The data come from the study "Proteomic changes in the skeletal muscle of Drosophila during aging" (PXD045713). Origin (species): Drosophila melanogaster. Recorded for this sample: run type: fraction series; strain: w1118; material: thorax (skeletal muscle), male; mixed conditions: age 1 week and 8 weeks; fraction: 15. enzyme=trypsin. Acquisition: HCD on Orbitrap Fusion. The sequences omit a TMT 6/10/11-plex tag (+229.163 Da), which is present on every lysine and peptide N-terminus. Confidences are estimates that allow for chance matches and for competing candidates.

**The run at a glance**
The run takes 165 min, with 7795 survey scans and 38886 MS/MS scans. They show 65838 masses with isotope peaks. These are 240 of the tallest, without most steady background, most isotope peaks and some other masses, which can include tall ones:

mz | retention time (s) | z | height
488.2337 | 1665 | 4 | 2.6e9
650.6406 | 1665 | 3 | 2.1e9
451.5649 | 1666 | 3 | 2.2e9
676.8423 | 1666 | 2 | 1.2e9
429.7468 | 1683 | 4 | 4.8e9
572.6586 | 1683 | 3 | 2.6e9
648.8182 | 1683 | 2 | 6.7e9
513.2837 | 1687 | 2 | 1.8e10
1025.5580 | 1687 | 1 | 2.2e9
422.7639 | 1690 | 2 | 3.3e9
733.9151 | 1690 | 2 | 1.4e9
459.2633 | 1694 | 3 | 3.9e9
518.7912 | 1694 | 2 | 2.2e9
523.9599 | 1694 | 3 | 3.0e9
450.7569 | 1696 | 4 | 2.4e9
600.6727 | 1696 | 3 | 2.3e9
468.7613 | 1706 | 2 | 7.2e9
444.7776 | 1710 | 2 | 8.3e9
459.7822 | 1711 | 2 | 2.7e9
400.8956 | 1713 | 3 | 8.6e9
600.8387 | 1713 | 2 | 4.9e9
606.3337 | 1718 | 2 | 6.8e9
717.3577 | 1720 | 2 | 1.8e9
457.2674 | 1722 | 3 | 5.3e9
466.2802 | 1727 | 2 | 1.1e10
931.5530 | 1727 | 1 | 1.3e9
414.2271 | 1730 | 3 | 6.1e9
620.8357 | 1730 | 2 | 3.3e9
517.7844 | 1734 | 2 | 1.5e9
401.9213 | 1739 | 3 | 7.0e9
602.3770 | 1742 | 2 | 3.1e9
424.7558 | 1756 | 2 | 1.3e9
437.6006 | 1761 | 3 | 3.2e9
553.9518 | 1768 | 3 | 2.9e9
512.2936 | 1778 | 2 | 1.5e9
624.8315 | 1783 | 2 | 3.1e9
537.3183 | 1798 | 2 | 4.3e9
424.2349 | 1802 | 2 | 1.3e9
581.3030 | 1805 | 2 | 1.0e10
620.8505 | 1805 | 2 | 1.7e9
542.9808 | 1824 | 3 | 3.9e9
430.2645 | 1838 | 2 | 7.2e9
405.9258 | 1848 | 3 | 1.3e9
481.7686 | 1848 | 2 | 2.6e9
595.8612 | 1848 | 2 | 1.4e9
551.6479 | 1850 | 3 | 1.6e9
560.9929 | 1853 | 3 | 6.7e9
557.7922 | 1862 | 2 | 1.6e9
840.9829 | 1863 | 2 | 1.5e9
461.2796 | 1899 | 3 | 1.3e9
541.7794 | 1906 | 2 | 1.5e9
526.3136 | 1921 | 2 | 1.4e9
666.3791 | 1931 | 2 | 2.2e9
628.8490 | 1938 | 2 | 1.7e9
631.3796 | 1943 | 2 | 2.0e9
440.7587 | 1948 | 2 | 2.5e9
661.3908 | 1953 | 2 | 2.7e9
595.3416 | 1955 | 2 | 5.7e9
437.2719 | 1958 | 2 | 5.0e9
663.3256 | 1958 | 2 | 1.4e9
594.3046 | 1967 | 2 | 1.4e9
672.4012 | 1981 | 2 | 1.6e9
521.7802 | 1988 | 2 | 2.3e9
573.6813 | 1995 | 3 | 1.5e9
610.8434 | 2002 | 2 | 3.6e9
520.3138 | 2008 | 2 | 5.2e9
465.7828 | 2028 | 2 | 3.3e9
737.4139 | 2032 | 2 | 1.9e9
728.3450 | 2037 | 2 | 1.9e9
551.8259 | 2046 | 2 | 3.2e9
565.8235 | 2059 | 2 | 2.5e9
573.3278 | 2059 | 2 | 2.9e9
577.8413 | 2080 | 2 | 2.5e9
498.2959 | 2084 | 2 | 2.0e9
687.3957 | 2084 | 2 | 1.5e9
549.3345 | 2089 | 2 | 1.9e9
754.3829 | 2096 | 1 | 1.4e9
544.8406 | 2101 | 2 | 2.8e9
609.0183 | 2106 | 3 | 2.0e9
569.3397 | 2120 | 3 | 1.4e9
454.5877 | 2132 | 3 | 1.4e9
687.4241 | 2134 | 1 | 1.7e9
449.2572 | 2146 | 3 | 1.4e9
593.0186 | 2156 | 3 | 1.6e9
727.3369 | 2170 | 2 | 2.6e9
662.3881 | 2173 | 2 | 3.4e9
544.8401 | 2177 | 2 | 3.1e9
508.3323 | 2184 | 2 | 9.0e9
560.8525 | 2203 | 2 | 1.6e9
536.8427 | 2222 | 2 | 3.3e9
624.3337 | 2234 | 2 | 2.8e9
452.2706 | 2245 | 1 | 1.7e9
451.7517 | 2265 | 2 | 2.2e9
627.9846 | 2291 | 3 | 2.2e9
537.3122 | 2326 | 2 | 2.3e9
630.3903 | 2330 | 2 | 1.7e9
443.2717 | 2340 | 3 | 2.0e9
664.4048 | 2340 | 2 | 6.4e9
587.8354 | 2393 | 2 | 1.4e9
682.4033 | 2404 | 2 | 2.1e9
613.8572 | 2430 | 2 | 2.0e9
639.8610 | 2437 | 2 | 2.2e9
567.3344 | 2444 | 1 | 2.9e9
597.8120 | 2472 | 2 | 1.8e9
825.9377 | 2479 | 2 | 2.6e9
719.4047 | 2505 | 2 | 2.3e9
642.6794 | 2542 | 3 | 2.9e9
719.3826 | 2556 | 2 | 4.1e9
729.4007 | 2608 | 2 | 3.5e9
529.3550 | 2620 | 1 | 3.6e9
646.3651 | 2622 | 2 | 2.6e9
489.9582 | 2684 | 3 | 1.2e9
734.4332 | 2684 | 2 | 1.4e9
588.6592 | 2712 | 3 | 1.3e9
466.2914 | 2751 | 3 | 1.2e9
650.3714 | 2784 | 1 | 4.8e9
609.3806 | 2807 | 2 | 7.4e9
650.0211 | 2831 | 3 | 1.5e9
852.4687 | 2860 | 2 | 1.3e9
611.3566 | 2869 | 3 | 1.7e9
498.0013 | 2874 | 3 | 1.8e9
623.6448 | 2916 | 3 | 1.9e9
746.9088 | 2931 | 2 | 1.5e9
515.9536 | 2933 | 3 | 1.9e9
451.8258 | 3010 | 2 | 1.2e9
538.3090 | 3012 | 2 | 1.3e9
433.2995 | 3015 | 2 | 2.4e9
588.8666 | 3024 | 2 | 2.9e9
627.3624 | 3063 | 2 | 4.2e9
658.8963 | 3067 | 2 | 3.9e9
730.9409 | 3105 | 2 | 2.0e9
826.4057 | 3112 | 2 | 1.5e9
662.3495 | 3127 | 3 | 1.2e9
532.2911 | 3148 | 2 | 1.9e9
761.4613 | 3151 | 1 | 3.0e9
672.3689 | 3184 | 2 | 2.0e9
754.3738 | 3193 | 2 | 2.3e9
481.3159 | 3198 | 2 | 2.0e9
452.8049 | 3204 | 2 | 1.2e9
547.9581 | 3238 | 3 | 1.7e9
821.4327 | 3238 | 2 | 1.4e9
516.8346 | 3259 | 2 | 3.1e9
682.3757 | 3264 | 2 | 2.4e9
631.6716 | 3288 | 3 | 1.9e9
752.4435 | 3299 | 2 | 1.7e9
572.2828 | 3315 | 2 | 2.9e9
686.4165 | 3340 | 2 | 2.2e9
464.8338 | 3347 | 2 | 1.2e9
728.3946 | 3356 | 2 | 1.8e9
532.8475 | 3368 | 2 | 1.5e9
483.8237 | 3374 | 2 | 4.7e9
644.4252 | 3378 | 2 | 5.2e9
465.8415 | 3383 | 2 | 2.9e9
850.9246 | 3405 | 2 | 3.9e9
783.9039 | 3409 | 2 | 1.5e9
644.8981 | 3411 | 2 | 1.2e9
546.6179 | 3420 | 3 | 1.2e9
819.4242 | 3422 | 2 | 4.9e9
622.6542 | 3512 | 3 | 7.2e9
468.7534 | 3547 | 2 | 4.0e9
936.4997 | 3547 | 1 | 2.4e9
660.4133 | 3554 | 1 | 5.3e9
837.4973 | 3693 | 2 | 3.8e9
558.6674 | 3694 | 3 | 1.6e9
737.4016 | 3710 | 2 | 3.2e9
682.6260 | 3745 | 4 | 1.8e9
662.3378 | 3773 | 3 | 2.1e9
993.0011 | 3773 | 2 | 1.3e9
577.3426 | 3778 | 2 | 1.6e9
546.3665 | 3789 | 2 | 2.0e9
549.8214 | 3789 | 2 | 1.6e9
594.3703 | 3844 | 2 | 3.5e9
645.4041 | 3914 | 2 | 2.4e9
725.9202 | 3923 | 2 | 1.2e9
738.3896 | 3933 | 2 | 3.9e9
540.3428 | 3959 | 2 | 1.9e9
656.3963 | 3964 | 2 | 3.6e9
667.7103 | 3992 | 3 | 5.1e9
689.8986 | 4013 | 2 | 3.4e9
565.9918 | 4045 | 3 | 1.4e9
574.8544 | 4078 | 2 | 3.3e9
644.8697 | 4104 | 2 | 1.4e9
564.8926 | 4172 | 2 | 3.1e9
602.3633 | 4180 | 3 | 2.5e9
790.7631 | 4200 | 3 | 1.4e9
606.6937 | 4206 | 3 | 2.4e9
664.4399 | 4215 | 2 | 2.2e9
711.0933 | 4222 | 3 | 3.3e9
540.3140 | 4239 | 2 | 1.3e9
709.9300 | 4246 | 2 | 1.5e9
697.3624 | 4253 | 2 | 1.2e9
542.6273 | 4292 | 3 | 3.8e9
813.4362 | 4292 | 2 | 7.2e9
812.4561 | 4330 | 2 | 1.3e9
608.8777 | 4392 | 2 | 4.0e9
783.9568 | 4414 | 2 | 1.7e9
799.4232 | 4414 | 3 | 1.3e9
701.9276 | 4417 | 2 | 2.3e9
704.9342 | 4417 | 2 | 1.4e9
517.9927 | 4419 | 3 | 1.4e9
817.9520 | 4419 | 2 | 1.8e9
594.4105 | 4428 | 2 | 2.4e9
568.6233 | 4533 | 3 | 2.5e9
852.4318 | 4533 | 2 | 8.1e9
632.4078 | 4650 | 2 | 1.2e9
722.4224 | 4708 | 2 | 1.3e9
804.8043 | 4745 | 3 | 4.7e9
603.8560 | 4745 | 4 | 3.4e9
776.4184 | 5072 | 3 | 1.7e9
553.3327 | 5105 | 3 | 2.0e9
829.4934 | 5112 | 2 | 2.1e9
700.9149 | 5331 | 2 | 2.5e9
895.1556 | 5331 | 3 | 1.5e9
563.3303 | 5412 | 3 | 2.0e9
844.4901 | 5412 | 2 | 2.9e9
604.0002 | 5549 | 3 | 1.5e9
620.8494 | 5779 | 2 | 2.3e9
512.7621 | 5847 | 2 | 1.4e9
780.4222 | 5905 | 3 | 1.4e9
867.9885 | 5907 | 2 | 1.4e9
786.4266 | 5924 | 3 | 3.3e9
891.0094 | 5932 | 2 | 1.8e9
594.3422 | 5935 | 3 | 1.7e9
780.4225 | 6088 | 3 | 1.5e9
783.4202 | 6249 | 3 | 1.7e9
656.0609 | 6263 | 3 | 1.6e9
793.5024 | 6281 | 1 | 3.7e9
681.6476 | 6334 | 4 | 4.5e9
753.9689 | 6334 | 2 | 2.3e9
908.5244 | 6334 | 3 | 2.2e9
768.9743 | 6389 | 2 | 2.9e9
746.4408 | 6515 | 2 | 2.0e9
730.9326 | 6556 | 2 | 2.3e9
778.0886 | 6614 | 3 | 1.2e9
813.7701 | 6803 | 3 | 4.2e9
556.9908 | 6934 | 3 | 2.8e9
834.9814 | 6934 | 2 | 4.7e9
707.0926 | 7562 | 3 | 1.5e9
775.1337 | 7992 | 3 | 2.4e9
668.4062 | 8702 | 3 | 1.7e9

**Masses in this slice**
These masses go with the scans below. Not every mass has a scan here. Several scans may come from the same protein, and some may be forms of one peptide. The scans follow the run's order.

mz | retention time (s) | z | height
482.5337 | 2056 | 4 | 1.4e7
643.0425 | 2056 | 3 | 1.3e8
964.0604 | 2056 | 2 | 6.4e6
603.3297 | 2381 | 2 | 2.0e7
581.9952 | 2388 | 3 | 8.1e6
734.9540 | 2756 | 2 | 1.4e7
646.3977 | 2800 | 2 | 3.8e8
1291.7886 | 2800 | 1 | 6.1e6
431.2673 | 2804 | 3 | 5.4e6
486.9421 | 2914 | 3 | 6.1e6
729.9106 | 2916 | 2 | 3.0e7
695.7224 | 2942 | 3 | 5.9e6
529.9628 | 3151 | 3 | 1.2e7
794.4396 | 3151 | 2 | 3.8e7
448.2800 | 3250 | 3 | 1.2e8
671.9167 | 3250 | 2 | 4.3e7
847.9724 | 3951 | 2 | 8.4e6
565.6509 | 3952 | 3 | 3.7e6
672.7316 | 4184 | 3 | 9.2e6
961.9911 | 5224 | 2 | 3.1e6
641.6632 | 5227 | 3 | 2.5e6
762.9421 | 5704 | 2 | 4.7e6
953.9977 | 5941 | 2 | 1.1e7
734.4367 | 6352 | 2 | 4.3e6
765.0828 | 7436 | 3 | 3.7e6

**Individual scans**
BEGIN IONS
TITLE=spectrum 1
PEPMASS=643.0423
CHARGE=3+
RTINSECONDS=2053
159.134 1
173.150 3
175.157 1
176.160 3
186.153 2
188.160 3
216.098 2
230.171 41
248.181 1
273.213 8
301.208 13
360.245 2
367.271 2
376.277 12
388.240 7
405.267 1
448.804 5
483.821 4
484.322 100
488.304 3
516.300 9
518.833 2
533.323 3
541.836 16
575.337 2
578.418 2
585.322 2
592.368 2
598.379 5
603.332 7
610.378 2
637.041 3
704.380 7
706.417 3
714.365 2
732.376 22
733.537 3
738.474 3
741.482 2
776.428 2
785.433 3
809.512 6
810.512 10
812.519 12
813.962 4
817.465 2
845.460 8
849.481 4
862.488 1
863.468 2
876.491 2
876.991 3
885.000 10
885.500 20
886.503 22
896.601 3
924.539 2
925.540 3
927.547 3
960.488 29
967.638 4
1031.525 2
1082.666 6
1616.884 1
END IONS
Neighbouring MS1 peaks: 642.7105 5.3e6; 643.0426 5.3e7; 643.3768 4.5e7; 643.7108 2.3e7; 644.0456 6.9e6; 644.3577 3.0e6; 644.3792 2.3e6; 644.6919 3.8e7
Suggested sequence: ASQSEIDAYKK
Estimated confidence: near certain, 99%
Peak identities:
  484.322 y4²⁺
  230.171 intact tag
  960.488 b7
  732.376 b5
  541.836 y5²⁺
  301.208 b1
  376.277 y1
  516.300 b3
  845.460 b6
  273.213 a1
  388.240 b2
  603.332 b4
  704.380 a5
  1082.666 y5
  448.804 y3²⁺
  598.379 y6²⁺
  967.638 y4
  813.962 y10²⁺
  488.304 a3
  637.041 precursor-H2O³⁺
  706.417 y8²⁺
  733.537 y2
  896.601 y3
  533.323 y5-NH3²⁺
  817.465 a6
  216.098 internal SQ
  367.271 y2²⁺
  776.428 b10²⁺
  1031.525 b8
  360.245 a2
  575.337 a4
  714.365 b5-H2O
  592.368 internal AYK
  585.322 b4-H2O

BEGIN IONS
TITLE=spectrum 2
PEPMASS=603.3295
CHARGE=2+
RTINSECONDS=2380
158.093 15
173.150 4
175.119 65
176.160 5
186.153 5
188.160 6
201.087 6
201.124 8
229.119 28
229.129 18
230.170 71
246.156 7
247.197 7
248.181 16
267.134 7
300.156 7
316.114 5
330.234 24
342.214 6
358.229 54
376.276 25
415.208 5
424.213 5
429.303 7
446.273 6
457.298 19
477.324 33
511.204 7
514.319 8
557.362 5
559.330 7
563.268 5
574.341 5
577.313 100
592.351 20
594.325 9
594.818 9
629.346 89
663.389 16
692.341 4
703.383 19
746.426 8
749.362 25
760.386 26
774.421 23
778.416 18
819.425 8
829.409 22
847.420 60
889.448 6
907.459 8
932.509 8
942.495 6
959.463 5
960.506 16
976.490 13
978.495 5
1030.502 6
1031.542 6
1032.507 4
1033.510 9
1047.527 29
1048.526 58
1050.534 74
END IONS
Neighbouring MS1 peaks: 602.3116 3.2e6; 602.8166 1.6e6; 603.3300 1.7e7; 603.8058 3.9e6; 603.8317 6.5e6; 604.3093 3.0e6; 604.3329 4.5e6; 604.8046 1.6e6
Suggested sequence: QVGDMSLAR
Estimated confidence: near certain, 99%
Peak identities:
  577.313 y5
  629.346 b4
  230.170 intact tag
  175.119 y1
  847.420 b6
  358.229 b1
  760.386 b5
  749.362 y7
  330.234 a1
  829.409 b6-H2O
  457.298 b2
  229.129 y2-NH3
  960.506 b7
  158.093 y1-NH3
  594.818 precursor-NH3²⁺
  594.325 precursor-H2O²⁺
  819.425 a6
  514.319 b3
  932.509 a7
  201.124 internal SL
  429.303 a2
  246.156 y2
  1031.542 b8
  342.214 y3-NH3
  446.273 y4
  942.495 b7-H2O
  692.341 y6

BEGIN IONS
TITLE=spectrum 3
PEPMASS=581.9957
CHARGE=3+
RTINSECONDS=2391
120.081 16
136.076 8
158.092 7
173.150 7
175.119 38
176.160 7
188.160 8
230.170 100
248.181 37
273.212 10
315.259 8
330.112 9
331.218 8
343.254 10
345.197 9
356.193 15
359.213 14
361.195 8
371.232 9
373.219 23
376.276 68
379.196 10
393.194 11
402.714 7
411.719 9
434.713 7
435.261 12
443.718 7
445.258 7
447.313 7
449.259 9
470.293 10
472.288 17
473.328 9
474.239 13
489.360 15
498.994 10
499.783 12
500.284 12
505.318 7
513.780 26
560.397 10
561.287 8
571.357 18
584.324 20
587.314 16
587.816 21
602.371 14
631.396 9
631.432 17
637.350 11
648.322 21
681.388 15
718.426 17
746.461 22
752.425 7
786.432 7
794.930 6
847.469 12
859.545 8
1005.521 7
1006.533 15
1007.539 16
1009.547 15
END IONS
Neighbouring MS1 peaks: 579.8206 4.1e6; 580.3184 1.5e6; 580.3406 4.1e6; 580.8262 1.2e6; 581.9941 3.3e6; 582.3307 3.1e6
Suggested sequence: RTPGGAQEFVVPTR
Estimated confidence: very likely, 90%
Peak identities:
  230.170 intact tag
  175.119 y1
  513.780 b8²⁺
  373.219 y3
  587.816 b9²⁺ isotope
  571.357 y5
  718.426 y6
  472.288 y4
  587.314 b9²⁺
  120.081 immonium F
  356.193 y3-NH3
  681.388 b5-NH3
  847.469 y7
  470.293 b2-NH3
  449.259 b7²⁺
  158.092 y1-NH3
  752.425 b6-NH3

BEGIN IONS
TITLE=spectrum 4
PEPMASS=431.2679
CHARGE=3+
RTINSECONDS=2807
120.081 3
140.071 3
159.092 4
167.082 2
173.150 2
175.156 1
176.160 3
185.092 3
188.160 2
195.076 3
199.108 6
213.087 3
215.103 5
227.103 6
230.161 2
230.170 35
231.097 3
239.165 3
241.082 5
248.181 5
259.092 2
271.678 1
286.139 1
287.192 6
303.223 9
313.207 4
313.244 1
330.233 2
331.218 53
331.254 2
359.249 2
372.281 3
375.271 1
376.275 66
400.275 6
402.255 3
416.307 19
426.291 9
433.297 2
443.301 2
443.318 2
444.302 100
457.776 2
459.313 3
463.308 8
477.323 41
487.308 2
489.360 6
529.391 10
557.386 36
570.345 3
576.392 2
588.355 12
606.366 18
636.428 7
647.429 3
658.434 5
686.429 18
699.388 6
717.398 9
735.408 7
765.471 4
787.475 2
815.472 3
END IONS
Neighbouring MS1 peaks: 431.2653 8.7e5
Suggested sequence: TLIEETK
Estimated confidence: near certain, 98%
Peak identities:
  444.302 b2
  376.275 y1
  331.218 b1
  477.323 y2
  557.386 b3
  230.170 intact tag
  416.307 a2
  606.366 y3
  686.429 b4
  588.355 y3-H2O
  529.391 a3
  303.223 a1
  717.398 y4-H2O
  426.291 b2-H2O
  735.408 y4
  658.434 a4
  241.082 internal EE-H2O
  213.087 internal ET-H2O
  459.313 y2-H2O
  239.165 y2²⁺
  815.472 b5
  231.097 internal ET
  230.161 y2-H2O²⁺
  259.092 internal EE
  359.249 y1-NH3
  787.475 a5

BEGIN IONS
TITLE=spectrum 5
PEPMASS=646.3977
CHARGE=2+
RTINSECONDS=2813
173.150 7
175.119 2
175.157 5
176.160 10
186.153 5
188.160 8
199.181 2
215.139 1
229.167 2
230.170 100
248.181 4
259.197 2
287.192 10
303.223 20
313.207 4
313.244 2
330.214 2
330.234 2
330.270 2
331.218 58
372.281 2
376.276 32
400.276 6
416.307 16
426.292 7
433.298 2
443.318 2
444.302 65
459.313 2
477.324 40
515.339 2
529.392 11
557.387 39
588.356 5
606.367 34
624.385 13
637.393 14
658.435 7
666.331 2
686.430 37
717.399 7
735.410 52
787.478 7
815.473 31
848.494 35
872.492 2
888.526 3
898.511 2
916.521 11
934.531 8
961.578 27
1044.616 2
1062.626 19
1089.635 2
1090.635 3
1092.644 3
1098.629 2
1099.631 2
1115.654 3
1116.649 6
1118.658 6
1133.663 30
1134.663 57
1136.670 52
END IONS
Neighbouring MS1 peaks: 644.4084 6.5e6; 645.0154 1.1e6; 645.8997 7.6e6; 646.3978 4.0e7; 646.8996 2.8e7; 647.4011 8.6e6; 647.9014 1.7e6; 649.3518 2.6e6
The same neutral mass as scan 4, at another charge and at about the same time. The peaks in common include scan 4's b2, b3, b4, b5, y1, y2, y3 and y4.
Suggested sequence: TLIEETK
Estimated confidence: near certain, 99%
Peak identities:
  230.170 intact tag
  444.302 b2
  331.218 b1
  735.410 y4
  477.324 y2
  557.387 b3
  686.430 b4
  848.494 y5
  606.367 y3
  376.276 y1
  815.473 b5
  961.578 y6
  303.223 a1
  416.307 a2
  637.393 precursor-H2O²⁺
  529.392 a3
  916.521 b6
  717.399 y4-H2O
  787.478 a5
  426.292 b2-H2O
  658.435 a4
  588.356 y3-H2O
  888.526 a6
  459.313 y2-H2O
  898.511 b6-H2O

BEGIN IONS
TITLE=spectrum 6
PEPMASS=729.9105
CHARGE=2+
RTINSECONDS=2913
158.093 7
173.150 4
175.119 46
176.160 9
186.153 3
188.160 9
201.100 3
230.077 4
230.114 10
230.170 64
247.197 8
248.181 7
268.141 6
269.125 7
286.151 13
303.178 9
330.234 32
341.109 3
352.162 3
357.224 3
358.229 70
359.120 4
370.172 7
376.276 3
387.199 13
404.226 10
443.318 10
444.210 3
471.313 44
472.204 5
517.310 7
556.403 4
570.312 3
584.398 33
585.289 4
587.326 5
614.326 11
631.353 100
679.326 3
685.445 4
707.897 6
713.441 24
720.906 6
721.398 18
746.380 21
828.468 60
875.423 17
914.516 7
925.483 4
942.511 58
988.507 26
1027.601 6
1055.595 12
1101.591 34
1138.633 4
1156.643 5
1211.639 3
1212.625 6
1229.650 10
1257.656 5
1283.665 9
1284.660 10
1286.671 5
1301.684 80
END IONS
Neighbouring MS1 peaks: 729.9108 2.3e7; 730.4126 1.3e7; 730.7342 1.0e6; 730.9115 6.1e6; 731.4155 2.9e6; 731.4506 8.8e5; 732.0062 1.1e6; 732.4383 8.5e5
Suggested sequence: QLLEDNITQR
Estimated confidence: near certain, 99%
Peak identities:
  631.353 y5
  358.229 b1
  230.170 intact tag
  828.468 b5
  942.511 b6
  175.119 y1
  471.313 b2
  1101.591 y9
  584.398 b3
  330.234 a1
  988.507 y8
  713.441 b4
  746.380 y6
  721.398 precursor-NH3²⁺
  875.423 y7
  387.199 y3-NH3
  286.151 y2-NH3
  1055.595 b7
  614.326 y5-NH3
  230.114 internal TQ
  443.318 a2
  404.226 y3
  303.178 y2
  158.093 y1-NH3
  517.310 y4
  914.516 a6
  720.906 precursor-H2O²⁺
  1027.601 a7
  1156.643 b8
  472.204 internal LEDN
  1138.633 b8-H2O
  359.120 internal EDN
  230.077 internal DN
  925.483 b6-NH3
  556.403 a3
  685.445 a4
  341.109 internal EDN-H2O
  444.210 internal DNIT

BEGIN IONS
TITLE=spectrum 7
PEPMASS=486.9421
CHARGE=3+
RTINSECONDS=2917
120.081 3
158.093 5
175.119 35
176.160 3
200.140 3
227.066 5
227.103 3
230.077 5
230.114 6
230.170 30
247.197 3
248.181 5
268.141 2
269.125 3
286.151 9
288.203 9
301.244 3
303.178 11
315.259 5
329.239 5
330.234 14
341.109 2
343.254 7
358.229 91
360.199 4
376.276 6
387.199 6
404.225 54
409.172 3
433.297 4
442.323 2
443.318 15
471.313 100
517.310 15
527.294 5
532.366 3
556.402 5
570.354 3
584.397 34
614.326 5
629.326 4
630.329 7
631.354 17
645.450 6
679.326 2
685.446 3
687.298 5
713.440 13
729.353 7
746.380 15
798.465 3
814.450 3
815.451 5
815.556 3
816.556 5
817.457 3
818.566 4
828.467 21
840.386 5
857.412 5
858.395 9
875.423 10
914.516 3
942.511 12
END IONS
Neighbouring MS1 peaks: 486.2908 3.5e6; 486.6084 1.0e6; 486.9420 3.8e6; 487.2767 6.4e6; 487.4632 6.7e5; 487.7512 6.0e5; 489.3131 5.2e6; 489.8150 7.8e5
Same neutral mass as scan 6, at another charge and at about the same time. Shared peaks include that scan's b6, y1, y2, y3, y4, y5, y6 and y7.
Suggested sequence: QLLEDNITQR
Estimated confidence: near certain, 99%
Peak identities:
  471.313 b2
  358.229 b1
  404.225 y3
  175.119 y1
  584.397 b3
  230.170 intact tag
  828.467 b5
  631.354 y5
  746.380 y6
  517.310 y4
  443.318 a2
  330.234 a1
  713.440 b4
  942.511 b6
  303.178 y2
  875.423 y7
  858.395 y7-NH3
  286.151 y2-NH3
  729.353 y6-NH3
  387.199 y3-NH3
  230.114 internal TQ
  158.093 y1-NH3
  230.077 internal DN
  614.326 y5-NH3
  556.402 a3
  857.412 y7-H2O
  914.516 a6
  685.446 a4

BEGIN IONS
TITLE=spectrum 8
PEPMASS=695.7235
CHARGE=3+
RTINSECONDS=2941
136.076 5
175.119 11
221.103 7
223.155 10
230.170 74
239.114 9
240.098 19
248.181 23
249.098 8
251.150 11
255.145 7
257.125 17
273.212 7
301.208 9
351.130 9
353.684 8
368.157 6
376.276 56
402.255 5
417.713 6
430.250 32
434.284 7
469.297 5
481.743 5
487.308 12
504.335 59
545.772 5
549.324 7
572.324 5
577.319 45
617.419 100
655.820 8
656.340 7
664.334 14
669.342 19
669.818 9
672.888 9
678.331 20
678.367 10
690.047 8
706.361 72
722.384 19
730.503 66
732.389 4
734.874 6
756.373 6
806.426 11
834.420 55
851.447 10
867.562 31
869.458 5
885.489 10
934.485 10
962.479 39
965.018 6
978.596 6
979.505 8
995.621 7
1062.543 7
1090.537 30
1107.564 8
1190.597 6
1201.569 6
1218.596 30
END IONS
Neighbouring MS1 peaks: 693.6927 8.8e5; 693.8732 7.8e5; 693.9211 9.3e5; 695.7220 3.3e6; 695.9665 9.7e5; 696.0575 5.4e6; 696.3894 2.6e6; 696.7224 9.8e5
Suggested sequence: AEFEQQQQHLLQK
Estimated confidence: near certain, 99%
Peak identities:
  617.419 y3
  230.170 intact tag
  706.361 b4
  730.503 y4
  504.335 y2
  376.276 y1
  834.420 b5
  577.319 b3
  962.479 b6
  430.250 b2
  867.562 y5
  1218.596 b8
  1090.537 b7
  678.331 b9²⁺
  257.125 internal QQ
  487.308 y2-NH3
  806.426 a5
  251.150 internal HL
  678.367 a4
  223.155 internal HL-CO
  934.485 a6
  301.208 b1
  669.818 b9-NH3²⁺
  690.047 precursor-NH3³⁺
  434.284 y5²⁺
  1062.543 a7
  549.324 a3
  995.621 y6
  273.212 a1
  978.596 y6-NH3
  1201.569 b8-NH3
  1190.597 a8
  734.874 b10²⁺
  402.255 a2

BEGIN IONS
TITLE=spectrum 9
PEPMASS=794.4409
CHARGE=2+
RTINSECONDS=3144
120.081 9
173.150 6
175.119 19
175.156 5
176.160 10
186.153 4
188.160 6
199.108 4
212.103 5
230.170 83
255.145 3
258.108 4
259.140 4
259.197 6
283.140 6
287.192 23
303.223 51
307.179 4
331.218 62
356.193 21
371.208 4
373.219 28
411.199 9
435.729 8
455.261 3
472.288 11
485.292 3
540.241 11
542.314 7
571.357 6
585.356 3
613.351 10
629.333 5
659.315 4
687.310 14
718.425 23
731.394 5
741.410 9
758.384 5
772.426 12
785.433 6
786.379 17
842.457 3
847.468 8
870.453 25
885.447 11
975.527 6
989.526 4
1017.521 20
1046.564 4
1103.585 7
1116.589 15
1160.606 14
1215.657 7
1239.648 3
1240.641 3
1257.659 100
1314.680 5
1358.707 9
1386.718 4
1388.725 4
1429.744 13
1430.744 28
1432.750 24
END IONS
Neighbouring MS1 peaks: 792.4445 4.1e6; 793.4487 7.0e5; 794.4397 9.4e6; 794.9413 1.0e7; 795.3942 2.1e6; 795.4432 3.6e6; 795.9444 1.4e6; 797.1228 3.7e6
Against scan 3, the neutral mass is about 156.10 Da lighter. Recurring here: scan 3's y1, y3, y4, y5, y6 and y7.
Suggested sequence: TPGGAQEFVVPTR
Estimated confidence: near certain, 99%
Peak identities:
  1257.659 y12
  230.170 intact tag
  331.218 b1
  303.223 a1
  373.219 y3
  870.453 b7
  718.425 y6
  356.193 y3-NH3
  1017.521 b8
  175.119 y1
  1116.589 b9
  1160.606 y11
  472.288 y4
  540.241 internal PGGAQE
  613.351 b5
  411.199 internal PGGAQ
  120.081 immonium F
  741.410 b6
  847.468 y7
  1215.657 b10
  1103.585 y10
  542.314 b4
  283.140 internal PGGA
  975.527 y8
  571.357 y5
  785.433 precursor-H2O²⁺
  629.333 y12²⁺
  212.103 internal PGG
  259.140 y2-NH3
  1046.564 y9
  989.526 a8
  199.108 internal PT
  258.108 internal QE
  1240.641 y12-NH3
  455.261 y4-NH3
  1239.648 y12-H2O
  842.457 a7
  485.292 b3
  585.356 a5

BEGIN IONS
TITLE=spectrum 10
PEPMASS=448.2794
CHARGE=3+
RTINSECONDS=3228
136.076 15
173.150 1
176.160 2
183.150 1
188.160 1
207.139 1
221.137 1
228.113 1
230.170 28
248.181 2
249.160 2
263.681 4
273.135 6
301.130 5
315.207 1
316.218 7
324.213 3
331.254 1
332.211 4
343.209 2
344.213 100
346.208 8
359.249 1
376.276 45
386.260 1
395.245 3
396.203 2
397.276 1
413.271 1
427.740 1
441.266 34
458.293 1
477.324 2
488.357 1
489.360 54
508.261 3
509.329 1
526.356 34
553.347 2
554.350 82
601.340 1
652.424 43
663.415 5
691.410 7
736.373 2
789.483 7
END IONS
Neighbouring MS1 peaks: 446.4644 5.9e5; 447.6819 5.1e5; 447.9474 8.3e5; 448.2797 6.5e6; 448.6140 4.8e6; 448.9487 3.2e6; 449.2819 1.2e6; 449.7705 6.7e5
Suggested sequence: NPLHYLK
Estimated confidence: near certain, 99%
Peak identities:
  344.213 b1
  554.350 b3
  489.360 y2
  376.276 y1
  652.424 y3
  441.266 b2
  526.356 a3
  230.170 intact tag
  136.076 immonium Y
  346.208 b4²⁺
  789.483 y4
  691.410 b4
  316.218 a1
  273.135 internal HY-CO
  663.415 a4
  301.130 internal HY
  395.245 y4²⁺
  413.271 a2
  359.249 y1-NH3
  427.740 b5²⁺

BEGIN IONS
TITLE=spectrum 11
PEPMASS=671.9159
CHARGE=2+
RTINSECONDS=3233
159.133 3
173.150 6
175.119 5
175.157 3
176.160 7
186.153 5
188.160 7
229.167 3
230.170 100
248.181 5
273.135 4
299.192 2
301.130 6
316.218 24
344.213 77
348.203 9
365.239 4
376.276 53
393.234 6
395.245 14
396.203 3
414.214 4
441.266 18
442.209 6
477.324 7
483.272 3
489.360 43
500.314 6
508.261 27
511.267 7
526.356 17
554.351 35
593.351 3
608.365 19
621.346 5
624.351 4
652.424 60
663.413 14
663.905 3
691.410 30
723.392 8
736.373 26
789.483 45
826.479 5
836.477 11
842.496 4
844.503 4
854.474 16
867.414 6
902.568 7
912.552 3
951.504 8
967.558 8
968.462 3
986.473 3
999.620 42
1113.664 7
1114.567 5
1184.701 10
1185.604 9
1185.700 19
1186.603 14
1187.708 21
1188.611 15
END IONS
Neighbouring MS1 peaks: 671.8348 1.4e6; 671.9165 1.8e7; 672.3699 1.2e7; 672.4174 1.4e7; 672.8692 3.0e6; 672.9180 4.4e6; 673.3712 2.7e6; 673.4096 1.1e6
Same neutral mass as scan 10, at another charge and at about the same time. The peaks in common include scan 10's b2, b3, b4, y1, y2, y3, y4 and y4²⁺.
Suggested sequence: NPLHYLK
Estimated confidence: near certain, 99%
Peak identities:
  230.170 intact tag
  344.213 b1
  652.424 y3
  376.276 y1
  789.483 y4
  489.360 y2
  999.620 y6
  554.351 b3
  691.410 b4
  316.218 a1
  441.266 b2
  526.356 a3
  854.474 b5
  395.245 y4²⁺
  663.413 a4
  348.203 internal PLH
  967.558 b6
  511.267 internal PLHY
  902.568 y5
  500.314 y6²⁺
  301.130 internal HY
  826.479 a5
  624.351 internal PLHYL
  273.135 internal HY-CO
  414.214 internal LHY
Another precursor seems to contribute: YDIDMTK [z=2] - y2 477.324, b2 508.261, y3 608.365, b3 621.346, y4 723.392, b4 736.373, y5 836.477, b5 867.414, y6 951.504, b6 968.462

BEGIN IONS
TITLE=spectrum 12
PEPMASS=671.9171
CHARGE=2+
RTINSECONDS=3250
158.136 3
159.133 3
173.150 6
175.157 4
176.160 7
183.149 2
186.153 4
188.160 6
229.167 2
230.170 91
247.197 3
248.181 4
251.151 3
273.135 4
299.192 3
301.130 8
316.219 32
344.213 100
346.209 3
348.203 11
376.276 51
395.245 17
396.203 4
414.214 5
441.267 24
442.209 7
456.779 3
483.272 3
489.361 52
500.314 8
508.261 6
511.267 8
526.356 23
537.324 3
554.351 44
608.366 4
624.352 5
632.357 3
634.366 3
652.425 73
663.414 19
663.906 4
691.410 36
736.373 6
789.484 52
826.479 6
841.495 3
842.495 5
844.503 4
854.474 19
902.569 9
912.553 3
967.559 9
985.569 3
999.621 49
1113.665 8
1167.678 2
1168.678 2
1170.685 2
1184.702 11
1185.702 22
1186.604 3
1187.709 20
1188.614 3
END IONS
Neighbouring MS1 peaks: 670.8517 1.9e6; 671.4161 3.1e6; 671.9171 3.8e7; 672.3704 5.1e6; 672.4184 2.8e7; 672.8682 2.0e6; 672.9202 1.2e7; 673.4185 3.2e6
Same precursor as scan 11 and at about the same time. The peaks in common include that scan's y1, y2, y3, y4, y4²⁺, y5, y6 and y6²⁺.
Suggested sequence: NPLHYLK
Estimated confidence: near certain, 99%
Peak identities:
  344.213 b1
  230.170 intact tag
  652.425 y3
  789.484 y4
  489.361 y2
  376.276 y1
  999.621 y6
  554.351 b3
  691.410 b4
  316.219 a1
  441.267 b2
  526.356 a3
  854.474 b5
  663.414 a4
  395.245 y4²⁺
  348.203 internal PLH
  967.559 b6
  902.569 y5
  500.314 y6²⁺
  301.130 internal HY
  511.267 internal PLHY
  826.479 a5
  624.352 internal PLHYL
  414.214 internal LHY
  273.135 internal HY-CO
  537.324 b3-NH3
  251.151 internal LH
  346.209 b4²⁺

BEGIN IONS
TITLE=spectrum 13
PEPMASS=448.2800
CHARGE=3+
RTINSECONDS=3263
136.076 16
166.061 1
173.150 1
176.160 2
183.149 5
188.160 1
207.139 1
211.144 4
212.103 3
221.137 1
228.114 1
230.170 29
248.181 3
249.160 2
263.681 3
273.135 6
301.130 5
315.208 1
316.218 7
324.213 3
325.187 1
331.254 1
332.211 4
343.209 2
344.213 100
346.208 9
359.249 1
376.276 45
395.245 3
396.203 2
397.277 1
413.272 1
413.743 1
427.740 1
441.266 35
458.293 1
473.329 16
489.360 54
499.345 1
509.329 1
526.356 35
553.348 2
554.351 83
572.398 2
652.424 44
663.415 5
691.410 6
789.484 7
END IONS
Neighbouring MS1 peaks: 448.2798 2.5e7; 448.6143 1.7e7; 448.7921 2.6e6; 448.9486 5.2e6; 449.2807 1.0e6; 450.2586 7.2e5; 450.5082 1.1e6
The same neutral mass as scan 11, at another charge and at about the same time. Recurring here: that scan's b2, b3, b4, y1, y2, y3, y4 and y4²⁺.
Suggested sequence: NPLHYLK
Estimated confidence: near certain, 99%
Peak identities:
  344.213 b1
  554.351 b3
  489.360 y2
  376.276 y1
  652.424 y3
  441.266 b2
  526.356 a3
  230.170 intact tag
  136.076 immonium Y
  346.208 b4²⁺
  789.484 y4
  316.218 a1
  691.410 b4
  273.135 internal HY-CO
  183.149 internal PL-CO
  301.130 internal HY
  663.415 a4
  211.144 internal PL
  395.245 y4²⁺
  413.272 a2
  359.249 y1-NH3
  427.740 b5²⁺

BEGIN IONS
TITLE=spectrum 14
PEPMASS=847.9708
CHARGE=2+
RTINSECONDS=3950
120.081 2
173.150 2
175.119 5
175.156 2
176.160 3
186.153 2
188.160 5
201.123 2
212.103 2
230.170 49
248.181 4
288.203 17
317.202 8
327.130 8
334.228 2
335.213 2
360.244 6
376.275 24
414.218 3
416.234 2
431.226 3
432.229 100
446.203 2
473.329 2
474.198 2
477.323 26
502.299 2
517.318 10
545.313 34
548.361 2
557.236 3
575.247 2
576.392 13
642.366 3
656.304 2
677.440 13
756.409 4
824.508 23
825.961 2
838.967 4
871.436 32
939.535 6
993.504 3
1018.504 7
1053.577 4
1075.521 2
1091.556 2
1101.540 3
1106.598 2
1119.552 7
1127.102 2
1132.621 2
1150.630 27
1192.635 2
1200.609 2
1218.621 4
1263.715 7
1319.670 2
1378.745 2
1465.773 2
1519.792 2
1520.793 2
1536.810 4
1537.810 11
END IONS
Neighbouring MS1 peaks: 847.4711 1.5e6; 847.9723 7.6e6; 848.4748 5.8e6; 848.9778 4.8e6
Suggested sequence: SDLPNDFTVTK
Estimated confidence: near certain, 99%
Peak identities:
  432.229 b2
  230.170 intact tag
  545.313 b3
  871.436 b6
  1150.630 y8
  477.323 y2
  376.275 y1
  824.508 y5
  677.440 y4
  576.392 y3
  517.318 a3
  327.130 internal PND
  317.202 b1
  1263.715 y9
  1119.552 b8
  1018.504 b7
  939.535 y6
  838.967 precursor-H2O²⁺
  756.409 b5
  1218.621 b9
  1053.577 y7
  1101.540 b8-H2O
  414.218 b2-H2O
  642.366 b4
  474.198 internal PNDF
  575.247 internal PNDFT
  212.103 internal PN
  201.123 internal TV
  1132.621 y8-H2O
  1378.745 y10
  1319.670 b10
  1200.609 b9-H2O
  120.081 immonium F
  1091.556 a8

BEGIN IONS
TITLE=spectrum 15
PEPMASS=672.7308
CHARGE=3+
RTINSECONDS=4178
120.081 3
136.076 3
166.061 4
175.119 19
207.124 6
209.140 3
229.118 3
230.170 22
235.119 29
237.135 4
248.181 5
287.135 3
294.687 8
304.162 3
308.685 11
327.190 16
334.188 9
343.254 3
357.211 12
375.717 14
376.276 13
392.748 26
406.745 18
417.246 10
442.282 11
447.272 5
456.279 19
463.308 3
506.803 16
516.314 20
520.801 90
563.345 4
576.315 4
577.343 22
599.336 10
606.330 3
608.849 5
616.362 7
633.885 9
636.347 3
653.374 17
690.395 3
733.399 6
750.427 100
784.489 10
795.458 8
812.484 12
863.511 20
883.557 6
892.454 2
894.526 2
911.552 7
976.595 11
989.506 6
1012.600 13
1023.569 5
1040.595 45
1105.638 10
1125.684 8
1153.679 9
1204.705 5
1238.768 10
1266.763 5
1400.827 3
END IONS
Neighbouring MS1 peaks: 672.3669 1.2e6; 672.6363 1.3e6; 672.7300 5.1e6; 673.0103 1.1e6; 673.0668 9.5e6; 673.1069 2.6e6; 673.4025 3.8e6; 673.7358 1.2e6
Suggested sequence: RTEPVVEILPHVIER
Estimated confidence: near certain, 99%
Peak identities:
  750.427 y6
  520.801 b7²⁺
  1040.595 b7
  235.119 internal PH
  230.170 intact tag
  577.343 b8²⁺
  516.314 y4
  863.511 y7
  456.279 b6²⁺
  175.119 y1
  406.745 b5²⁺
  653.374 y5
  327.190 y5²⁺
  375.717 y6²⁺
  1012.600 a7
  357.211 b4²⁺
  812.484 b5
  308.685 b3²⁺
  976.595 y8
  1105.638 y9
  1238.768 a9
  599.336 b3-NH3
  417.246 y3
  784.489 a5
  633.885 b9²⁺
  1153.679 b8
  334.188 internal PHV
  1125.684 a8
  795.458 b5-NH3
  616.362 b3
  911.552 b6
  733.399 y6-NH3
  883.557 a6
  207.124 internal PH-CO
  1204.705 y10
  447.272 b6-H2O²⁺
  1023.569 b7-NH3
  1266.763 b9
  237.135 internal HV
  576.315 internal PHVIE
  209.140 internal HV-CO
  229.118 internal VE
  1400.827 y12
  287.135 y2-NH3
  304.162 y2
  636.347 y5-NH3
  894.526 b6-NH3

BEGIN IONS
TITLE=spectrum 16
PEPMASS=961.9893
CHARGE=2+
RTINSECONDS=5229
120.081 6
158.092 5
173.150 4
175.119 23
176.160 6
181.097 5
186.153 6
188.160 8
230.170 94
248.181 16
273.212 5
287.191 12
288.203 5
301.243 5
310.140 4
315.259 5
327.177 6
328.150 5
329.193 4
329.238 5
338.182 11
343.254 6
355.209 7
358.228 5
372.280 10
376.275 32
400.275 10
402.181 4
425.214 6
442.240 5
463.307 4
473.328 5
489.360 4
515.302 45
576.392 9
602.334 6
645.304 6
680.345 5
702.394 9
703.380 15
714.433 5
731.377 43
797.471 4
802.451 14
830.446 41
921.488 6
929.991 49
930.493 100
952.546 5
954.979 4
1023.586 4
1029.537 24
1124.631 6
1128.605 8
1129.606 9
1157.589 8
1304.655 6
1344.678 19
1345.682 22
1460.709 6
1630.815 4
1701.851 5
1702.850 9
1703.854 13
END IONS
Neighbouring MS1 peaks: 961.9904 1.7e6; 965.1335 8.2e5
Suggested sequence: GLDSEVPTEFLSPM[Oxidation]R
Estimated confidence: near certain, 99%
Peak identities:
  930.493 precursor-CH4SO²⁺ isotope
  230.170 intact tag
  929.991 precursor-CH4SO²⁺
  515.302 b3
  731.377 b5
  830.446 b6
  1029.537 y9-CH4SO
  175.119 y1
  1345.682 y12-CH4SO isotope
  1344.678 y12-CH4SO
  703.380 a5
  802.451 a6
  287.191 b1
  400.275 b2
  372.280 a2
  1129.606 y10-CH4SO isotope
  702.394 y6-CH4SO
  1157.589 b9
  1128.605 y10-CH4SO
  355.209 y3-CH4SO
  602.334 b4
  120.081 immonium F
  1304.655 b10
  158.092 y1-NH3
  442.240 y4-CH4SO
  328.150 internal PTE
  310.140 internal PTE-H2O
  402.181 y3-NH3

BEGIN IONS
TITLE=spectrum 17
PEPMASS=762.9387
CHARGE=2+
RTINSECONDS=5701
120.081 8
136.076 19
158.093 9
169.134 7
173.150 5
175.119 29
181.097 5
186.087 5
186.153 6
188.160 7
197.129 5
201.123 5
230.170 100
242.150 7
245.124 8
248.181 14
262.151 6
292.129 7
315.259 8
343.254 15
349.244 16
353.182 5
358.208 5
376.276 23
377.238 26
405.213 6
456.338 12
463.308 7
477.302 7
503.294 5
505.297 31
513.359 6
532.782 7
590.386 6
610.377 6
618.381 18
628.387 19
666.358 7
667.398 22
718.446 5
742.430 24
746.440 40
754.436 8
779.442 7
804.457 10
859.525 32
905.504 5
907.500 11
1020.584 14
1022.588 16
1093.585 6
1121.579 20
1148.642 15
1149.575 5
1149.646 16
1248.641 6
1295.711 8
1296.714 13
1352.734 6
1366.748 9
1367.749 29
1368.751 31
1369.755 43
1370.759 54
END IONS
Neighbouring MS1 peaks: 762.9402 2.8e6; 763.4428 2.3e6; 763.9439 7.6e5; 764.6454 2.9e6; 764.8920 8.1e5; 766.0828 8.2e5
Suggested sequence: FQLQLYQLSR
Estimated confidence: near certain, 99%
Peak identities:
  230.170 intact tag
  746.440 b4
  859.525 b5
  505.297 b2
  175.119 y1
  377.238 b1
  136.076 immonium Y
  618.381 b3
  1022.588 b6
  349.244 a1
  1149.646 y9 isotope
  1148.642 y9
  1020.584 y8
  907.500 y7
  158.093 y1-NH3
  120.081 immonium F
  245.124 y2-NH3
  779.442 y6
  477.302 a2
  666.358 y5
  262.151 y2
  590.386 a3
  405.213 internal QLY
  718.446 a4
  503.294 y4
  358.208 y3-NH3

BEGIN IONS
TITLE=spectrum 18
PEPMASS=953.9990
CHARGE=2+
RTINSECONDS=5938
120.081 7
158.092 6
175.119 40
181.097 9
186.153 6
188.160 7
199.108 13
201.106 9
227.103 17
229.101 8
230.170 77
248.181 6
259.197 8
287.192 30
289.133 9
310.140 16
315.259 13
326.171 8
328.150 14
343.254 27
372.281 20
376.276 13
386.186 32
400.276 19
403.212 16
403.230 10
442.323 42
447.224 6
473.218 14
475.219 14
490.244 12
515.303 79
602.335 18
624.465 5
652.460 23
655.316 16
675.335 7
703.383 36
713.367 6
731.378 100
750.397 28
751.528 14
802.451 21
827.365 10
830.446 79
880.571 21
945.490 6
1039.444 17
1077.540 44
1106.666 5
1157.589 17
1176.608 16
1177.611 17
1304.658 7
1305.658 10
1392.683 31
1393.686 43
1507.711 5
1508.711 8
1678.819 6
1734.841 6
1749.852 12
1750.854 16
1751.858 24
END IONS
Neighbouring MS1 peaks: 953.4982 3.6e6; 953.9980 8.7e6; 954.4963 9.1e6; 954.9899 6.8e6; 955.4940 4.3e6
Against scan 16, this peptide measures about 15.98 Da lighter. Shared peaks include scan 16's b2, b3, b4, b5, b6, b9, b10 and y1.
Suggested sequence: GLDSEVPTEFLSPMR
Estimated confidence: very likely, 90%
Peak identities:
  731.378 b5
  515.303 b3
  830.446 b6
  230.170 intact tag
  1077.540 y9
  1393.686 y12 isotope
  175.119 y1
  703.383 a5
  386.186 y3-NH3
  1392.683 y12
  287.192 b1
  750.397 y6
  802.451 a6
  372.281 a2
  400.276 b2
  602.335 b4
  1157.589 b9
  1177.611 y10 isotope
  403.212 y3
  310.140 internal PTE-H2O
  1176.608 y10
  328.150 internal PTE
  473.218 y4-NH3
  475.219 internal PTEF
  199.108 internal PT
  490.244 y4
  1305.658 y11
  289.133 y2-NH3
  181.097 internal PT-H2O
  201.106 internal PM-CO
  1508.711 y13 isotope
  326.171 internal EVP
  229.101 internal PM
  259.197 a1
  120.081 immonium F
  1304.658 b10
  675.335 internal PTEFLS
  158.092 y1-NH3
  713.367 b5-H2O
  1507.711 y13

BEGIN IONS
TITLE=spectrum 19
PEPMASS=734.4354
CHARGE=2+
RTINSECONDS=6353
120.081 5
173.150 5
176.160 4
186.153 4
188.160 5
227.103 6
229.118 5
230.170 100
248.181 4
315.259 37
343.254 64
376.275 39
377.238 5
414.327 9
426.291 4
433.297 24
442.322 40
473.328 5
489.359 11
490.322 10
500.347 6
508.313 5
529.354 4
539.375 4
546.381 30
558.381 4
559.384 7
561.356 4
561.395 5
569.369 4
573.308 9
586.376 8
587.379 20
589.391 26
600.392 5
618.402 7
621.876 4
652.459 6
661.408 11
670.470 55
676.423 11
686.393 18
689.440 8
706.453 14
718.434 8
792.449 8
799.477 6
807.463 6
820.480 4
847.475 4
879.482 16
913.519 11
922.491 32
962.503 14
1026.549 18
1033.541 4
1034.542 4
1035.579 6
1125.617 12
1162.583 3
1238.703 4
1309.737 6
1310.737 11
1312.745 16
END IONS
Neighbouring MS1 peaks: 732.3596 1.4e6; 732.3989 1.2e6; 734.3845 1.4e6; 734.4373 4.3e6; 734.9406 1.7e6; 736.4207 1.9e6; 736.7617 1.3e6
Suggested sequence: LVFSMDIGK
Estimated confidence: near certain, 99%
Peak identities:
  230.170 intact tag
  343.254 b1
  442.322 b2
  376.275 y1
  315.259 a1
  922.491 b6
  546.381 y3
  589.391 b3
  433.297 y2
  1026.549 y7
  879.482 y6
  1125.617 y8
  661.408 y4
  676.423 b4
  414.327 a2
  792.449 y5
  807.463 b5
  1035.579 b7
  229.118 internal DI
  561.395 a3
  120.081 immonium F
  529.354 y3-NH3
Another precursor seems to contribute: FLVEEDAEAM[Oxidation]MAELK [z=3] - y2 489.359, b2 490.322, y3 618.402, y4 689.440, b4 718.434, y5 820.480, b5 847.475, b6 962.503, b7 1033.541, b8 1162.583

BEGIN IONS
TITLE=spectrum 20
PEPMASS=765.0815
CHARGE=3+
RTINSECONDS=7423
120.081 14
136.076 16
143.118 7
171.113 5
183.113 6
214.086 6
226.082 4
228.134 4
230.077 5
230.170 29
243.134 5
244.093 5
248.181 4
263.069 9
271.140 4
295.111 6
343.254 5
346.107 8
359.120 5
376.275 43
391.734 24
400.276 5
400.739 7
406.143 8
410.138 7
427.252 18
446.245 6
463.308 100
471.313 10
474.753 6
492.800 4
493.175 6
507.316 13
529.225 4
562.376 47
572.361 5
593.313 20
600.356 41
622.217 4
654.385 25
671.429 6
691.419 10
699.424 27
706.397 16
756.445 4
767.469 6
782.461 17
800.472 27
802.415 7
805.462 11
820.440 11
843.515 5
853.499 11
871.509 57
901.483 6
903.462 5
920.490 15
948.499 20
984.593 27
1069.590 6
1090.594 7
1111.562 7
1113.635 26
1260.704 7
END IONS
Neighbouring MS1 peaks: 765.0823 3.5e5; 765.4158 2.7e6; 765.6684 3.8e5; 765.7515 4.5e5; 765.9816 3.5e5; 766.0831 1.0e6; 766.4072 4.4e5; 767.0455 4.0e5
Suggested sequence: SEFLNQYLGGSTIFMK
Estimated confidence: near certain, 99%
Peak identities:
  376.275 y1
  230.170 intact tag
  654.385 y3
  948.499 b6
  593.313 b3
  136.076 immonium Y
  706.397 b4
  120.081 immonium F
  507.316 y2
  820.440 b5
  1111.562 b7
  1069.590 y8
  767.469 y4
  446.245 b2
  228.134 internal LGG

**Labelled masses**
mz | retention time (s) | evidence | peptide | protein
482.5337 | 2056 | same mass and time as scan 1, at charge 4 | ASQSEIDAYKK | ATPsynD
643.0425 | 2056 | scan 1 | ASQSEIDAYKK | ATPsynD
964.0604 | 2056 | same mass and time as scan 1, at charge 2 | ASQSEIDAYKK | ATPsynD
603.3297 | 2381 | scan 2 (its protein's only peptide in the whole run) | QVGDMSLAR | CROT (rests on one peptide)
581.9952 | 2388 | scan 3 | RTPGGAQEFVVPTR | AspRS-m
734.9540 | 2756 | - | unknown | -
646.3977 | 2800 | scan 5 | TLIEETK | bor
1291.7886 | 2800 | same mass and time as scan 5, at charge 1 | TLIEETK | bor
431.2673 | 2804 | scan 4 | TLIEETK | bor
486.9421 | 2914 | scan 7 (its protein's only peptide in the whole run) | QLLEDNITQR | GEO08953p1 (Q9VIL5) (rests on one peptide)
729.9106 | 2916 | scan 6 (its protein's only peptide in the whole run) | QLLEDNITQR | GEO08953p1 (Q9VIL5) (rests on one peptide)
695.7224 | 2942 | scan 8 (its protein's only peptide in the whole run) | AEFEQQQQHLLQK | RE70879p (Q9VWU6) (rests on one peptide)
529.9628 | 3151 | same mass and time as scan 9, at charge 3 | TPGGAQEFVVPTR | AspRS-m
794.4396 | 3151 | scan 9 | TPGGAQEFVVPTR | AspRS-m
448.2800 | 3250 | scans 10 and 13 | NPLHYLK | bor
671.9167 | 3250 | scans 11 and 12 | NPLHYLK | bor
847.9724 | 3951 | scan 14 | SDLPNDFTVTK | MIP04546p (C6SUV9)
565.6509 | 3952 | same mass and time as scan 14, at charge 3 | SDLPNDFTVTK | MIP04546p (C6SUV9)
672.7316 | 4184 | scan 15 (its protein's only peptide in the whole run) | RTEPVVEILPHVIER | DCTN2-p50 (rests on one peptide)
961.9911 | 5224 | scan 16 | GLDSEVPTEFLSPM[Oxidation]R | plx
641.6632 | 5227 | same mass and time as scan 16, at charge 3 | GLDSEVPTEFLSPM[Oxidation]R | plx
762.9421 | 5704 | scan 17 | FQLQLYQLSR | plx
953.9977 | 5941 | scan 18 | GLDSEVPTEFLSPMR | plx
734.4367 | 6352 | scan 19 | LVFSMDIGK | plx
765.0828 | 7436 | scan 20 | SEFLNQYLGGSTIFMK | plx

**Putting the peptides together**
- Scans 3 and 9: 2 peptides of Aspartyl-tRNA synthetase, mitochondrial, isoform D (AspRS-m, M9PDL2). These scans cover residues 630-643 of its 1139 residues.
- Scans 4, 5, 10, 11, 12 and 13: 2 peptides of ATPase family AAA domain-containing protein 3A homolog (bor, Q9VEX6). These scans cover residues 124-130 and 305-311 of its 604 residues.
- Scans 16, 17, 18, 19 and 20: 4 peptides of FI17814p1 (plx, E1JJ52). These scans cover residues 705-720, 828-842, 1071-1080 and 1182-1190 of its 1572 residues.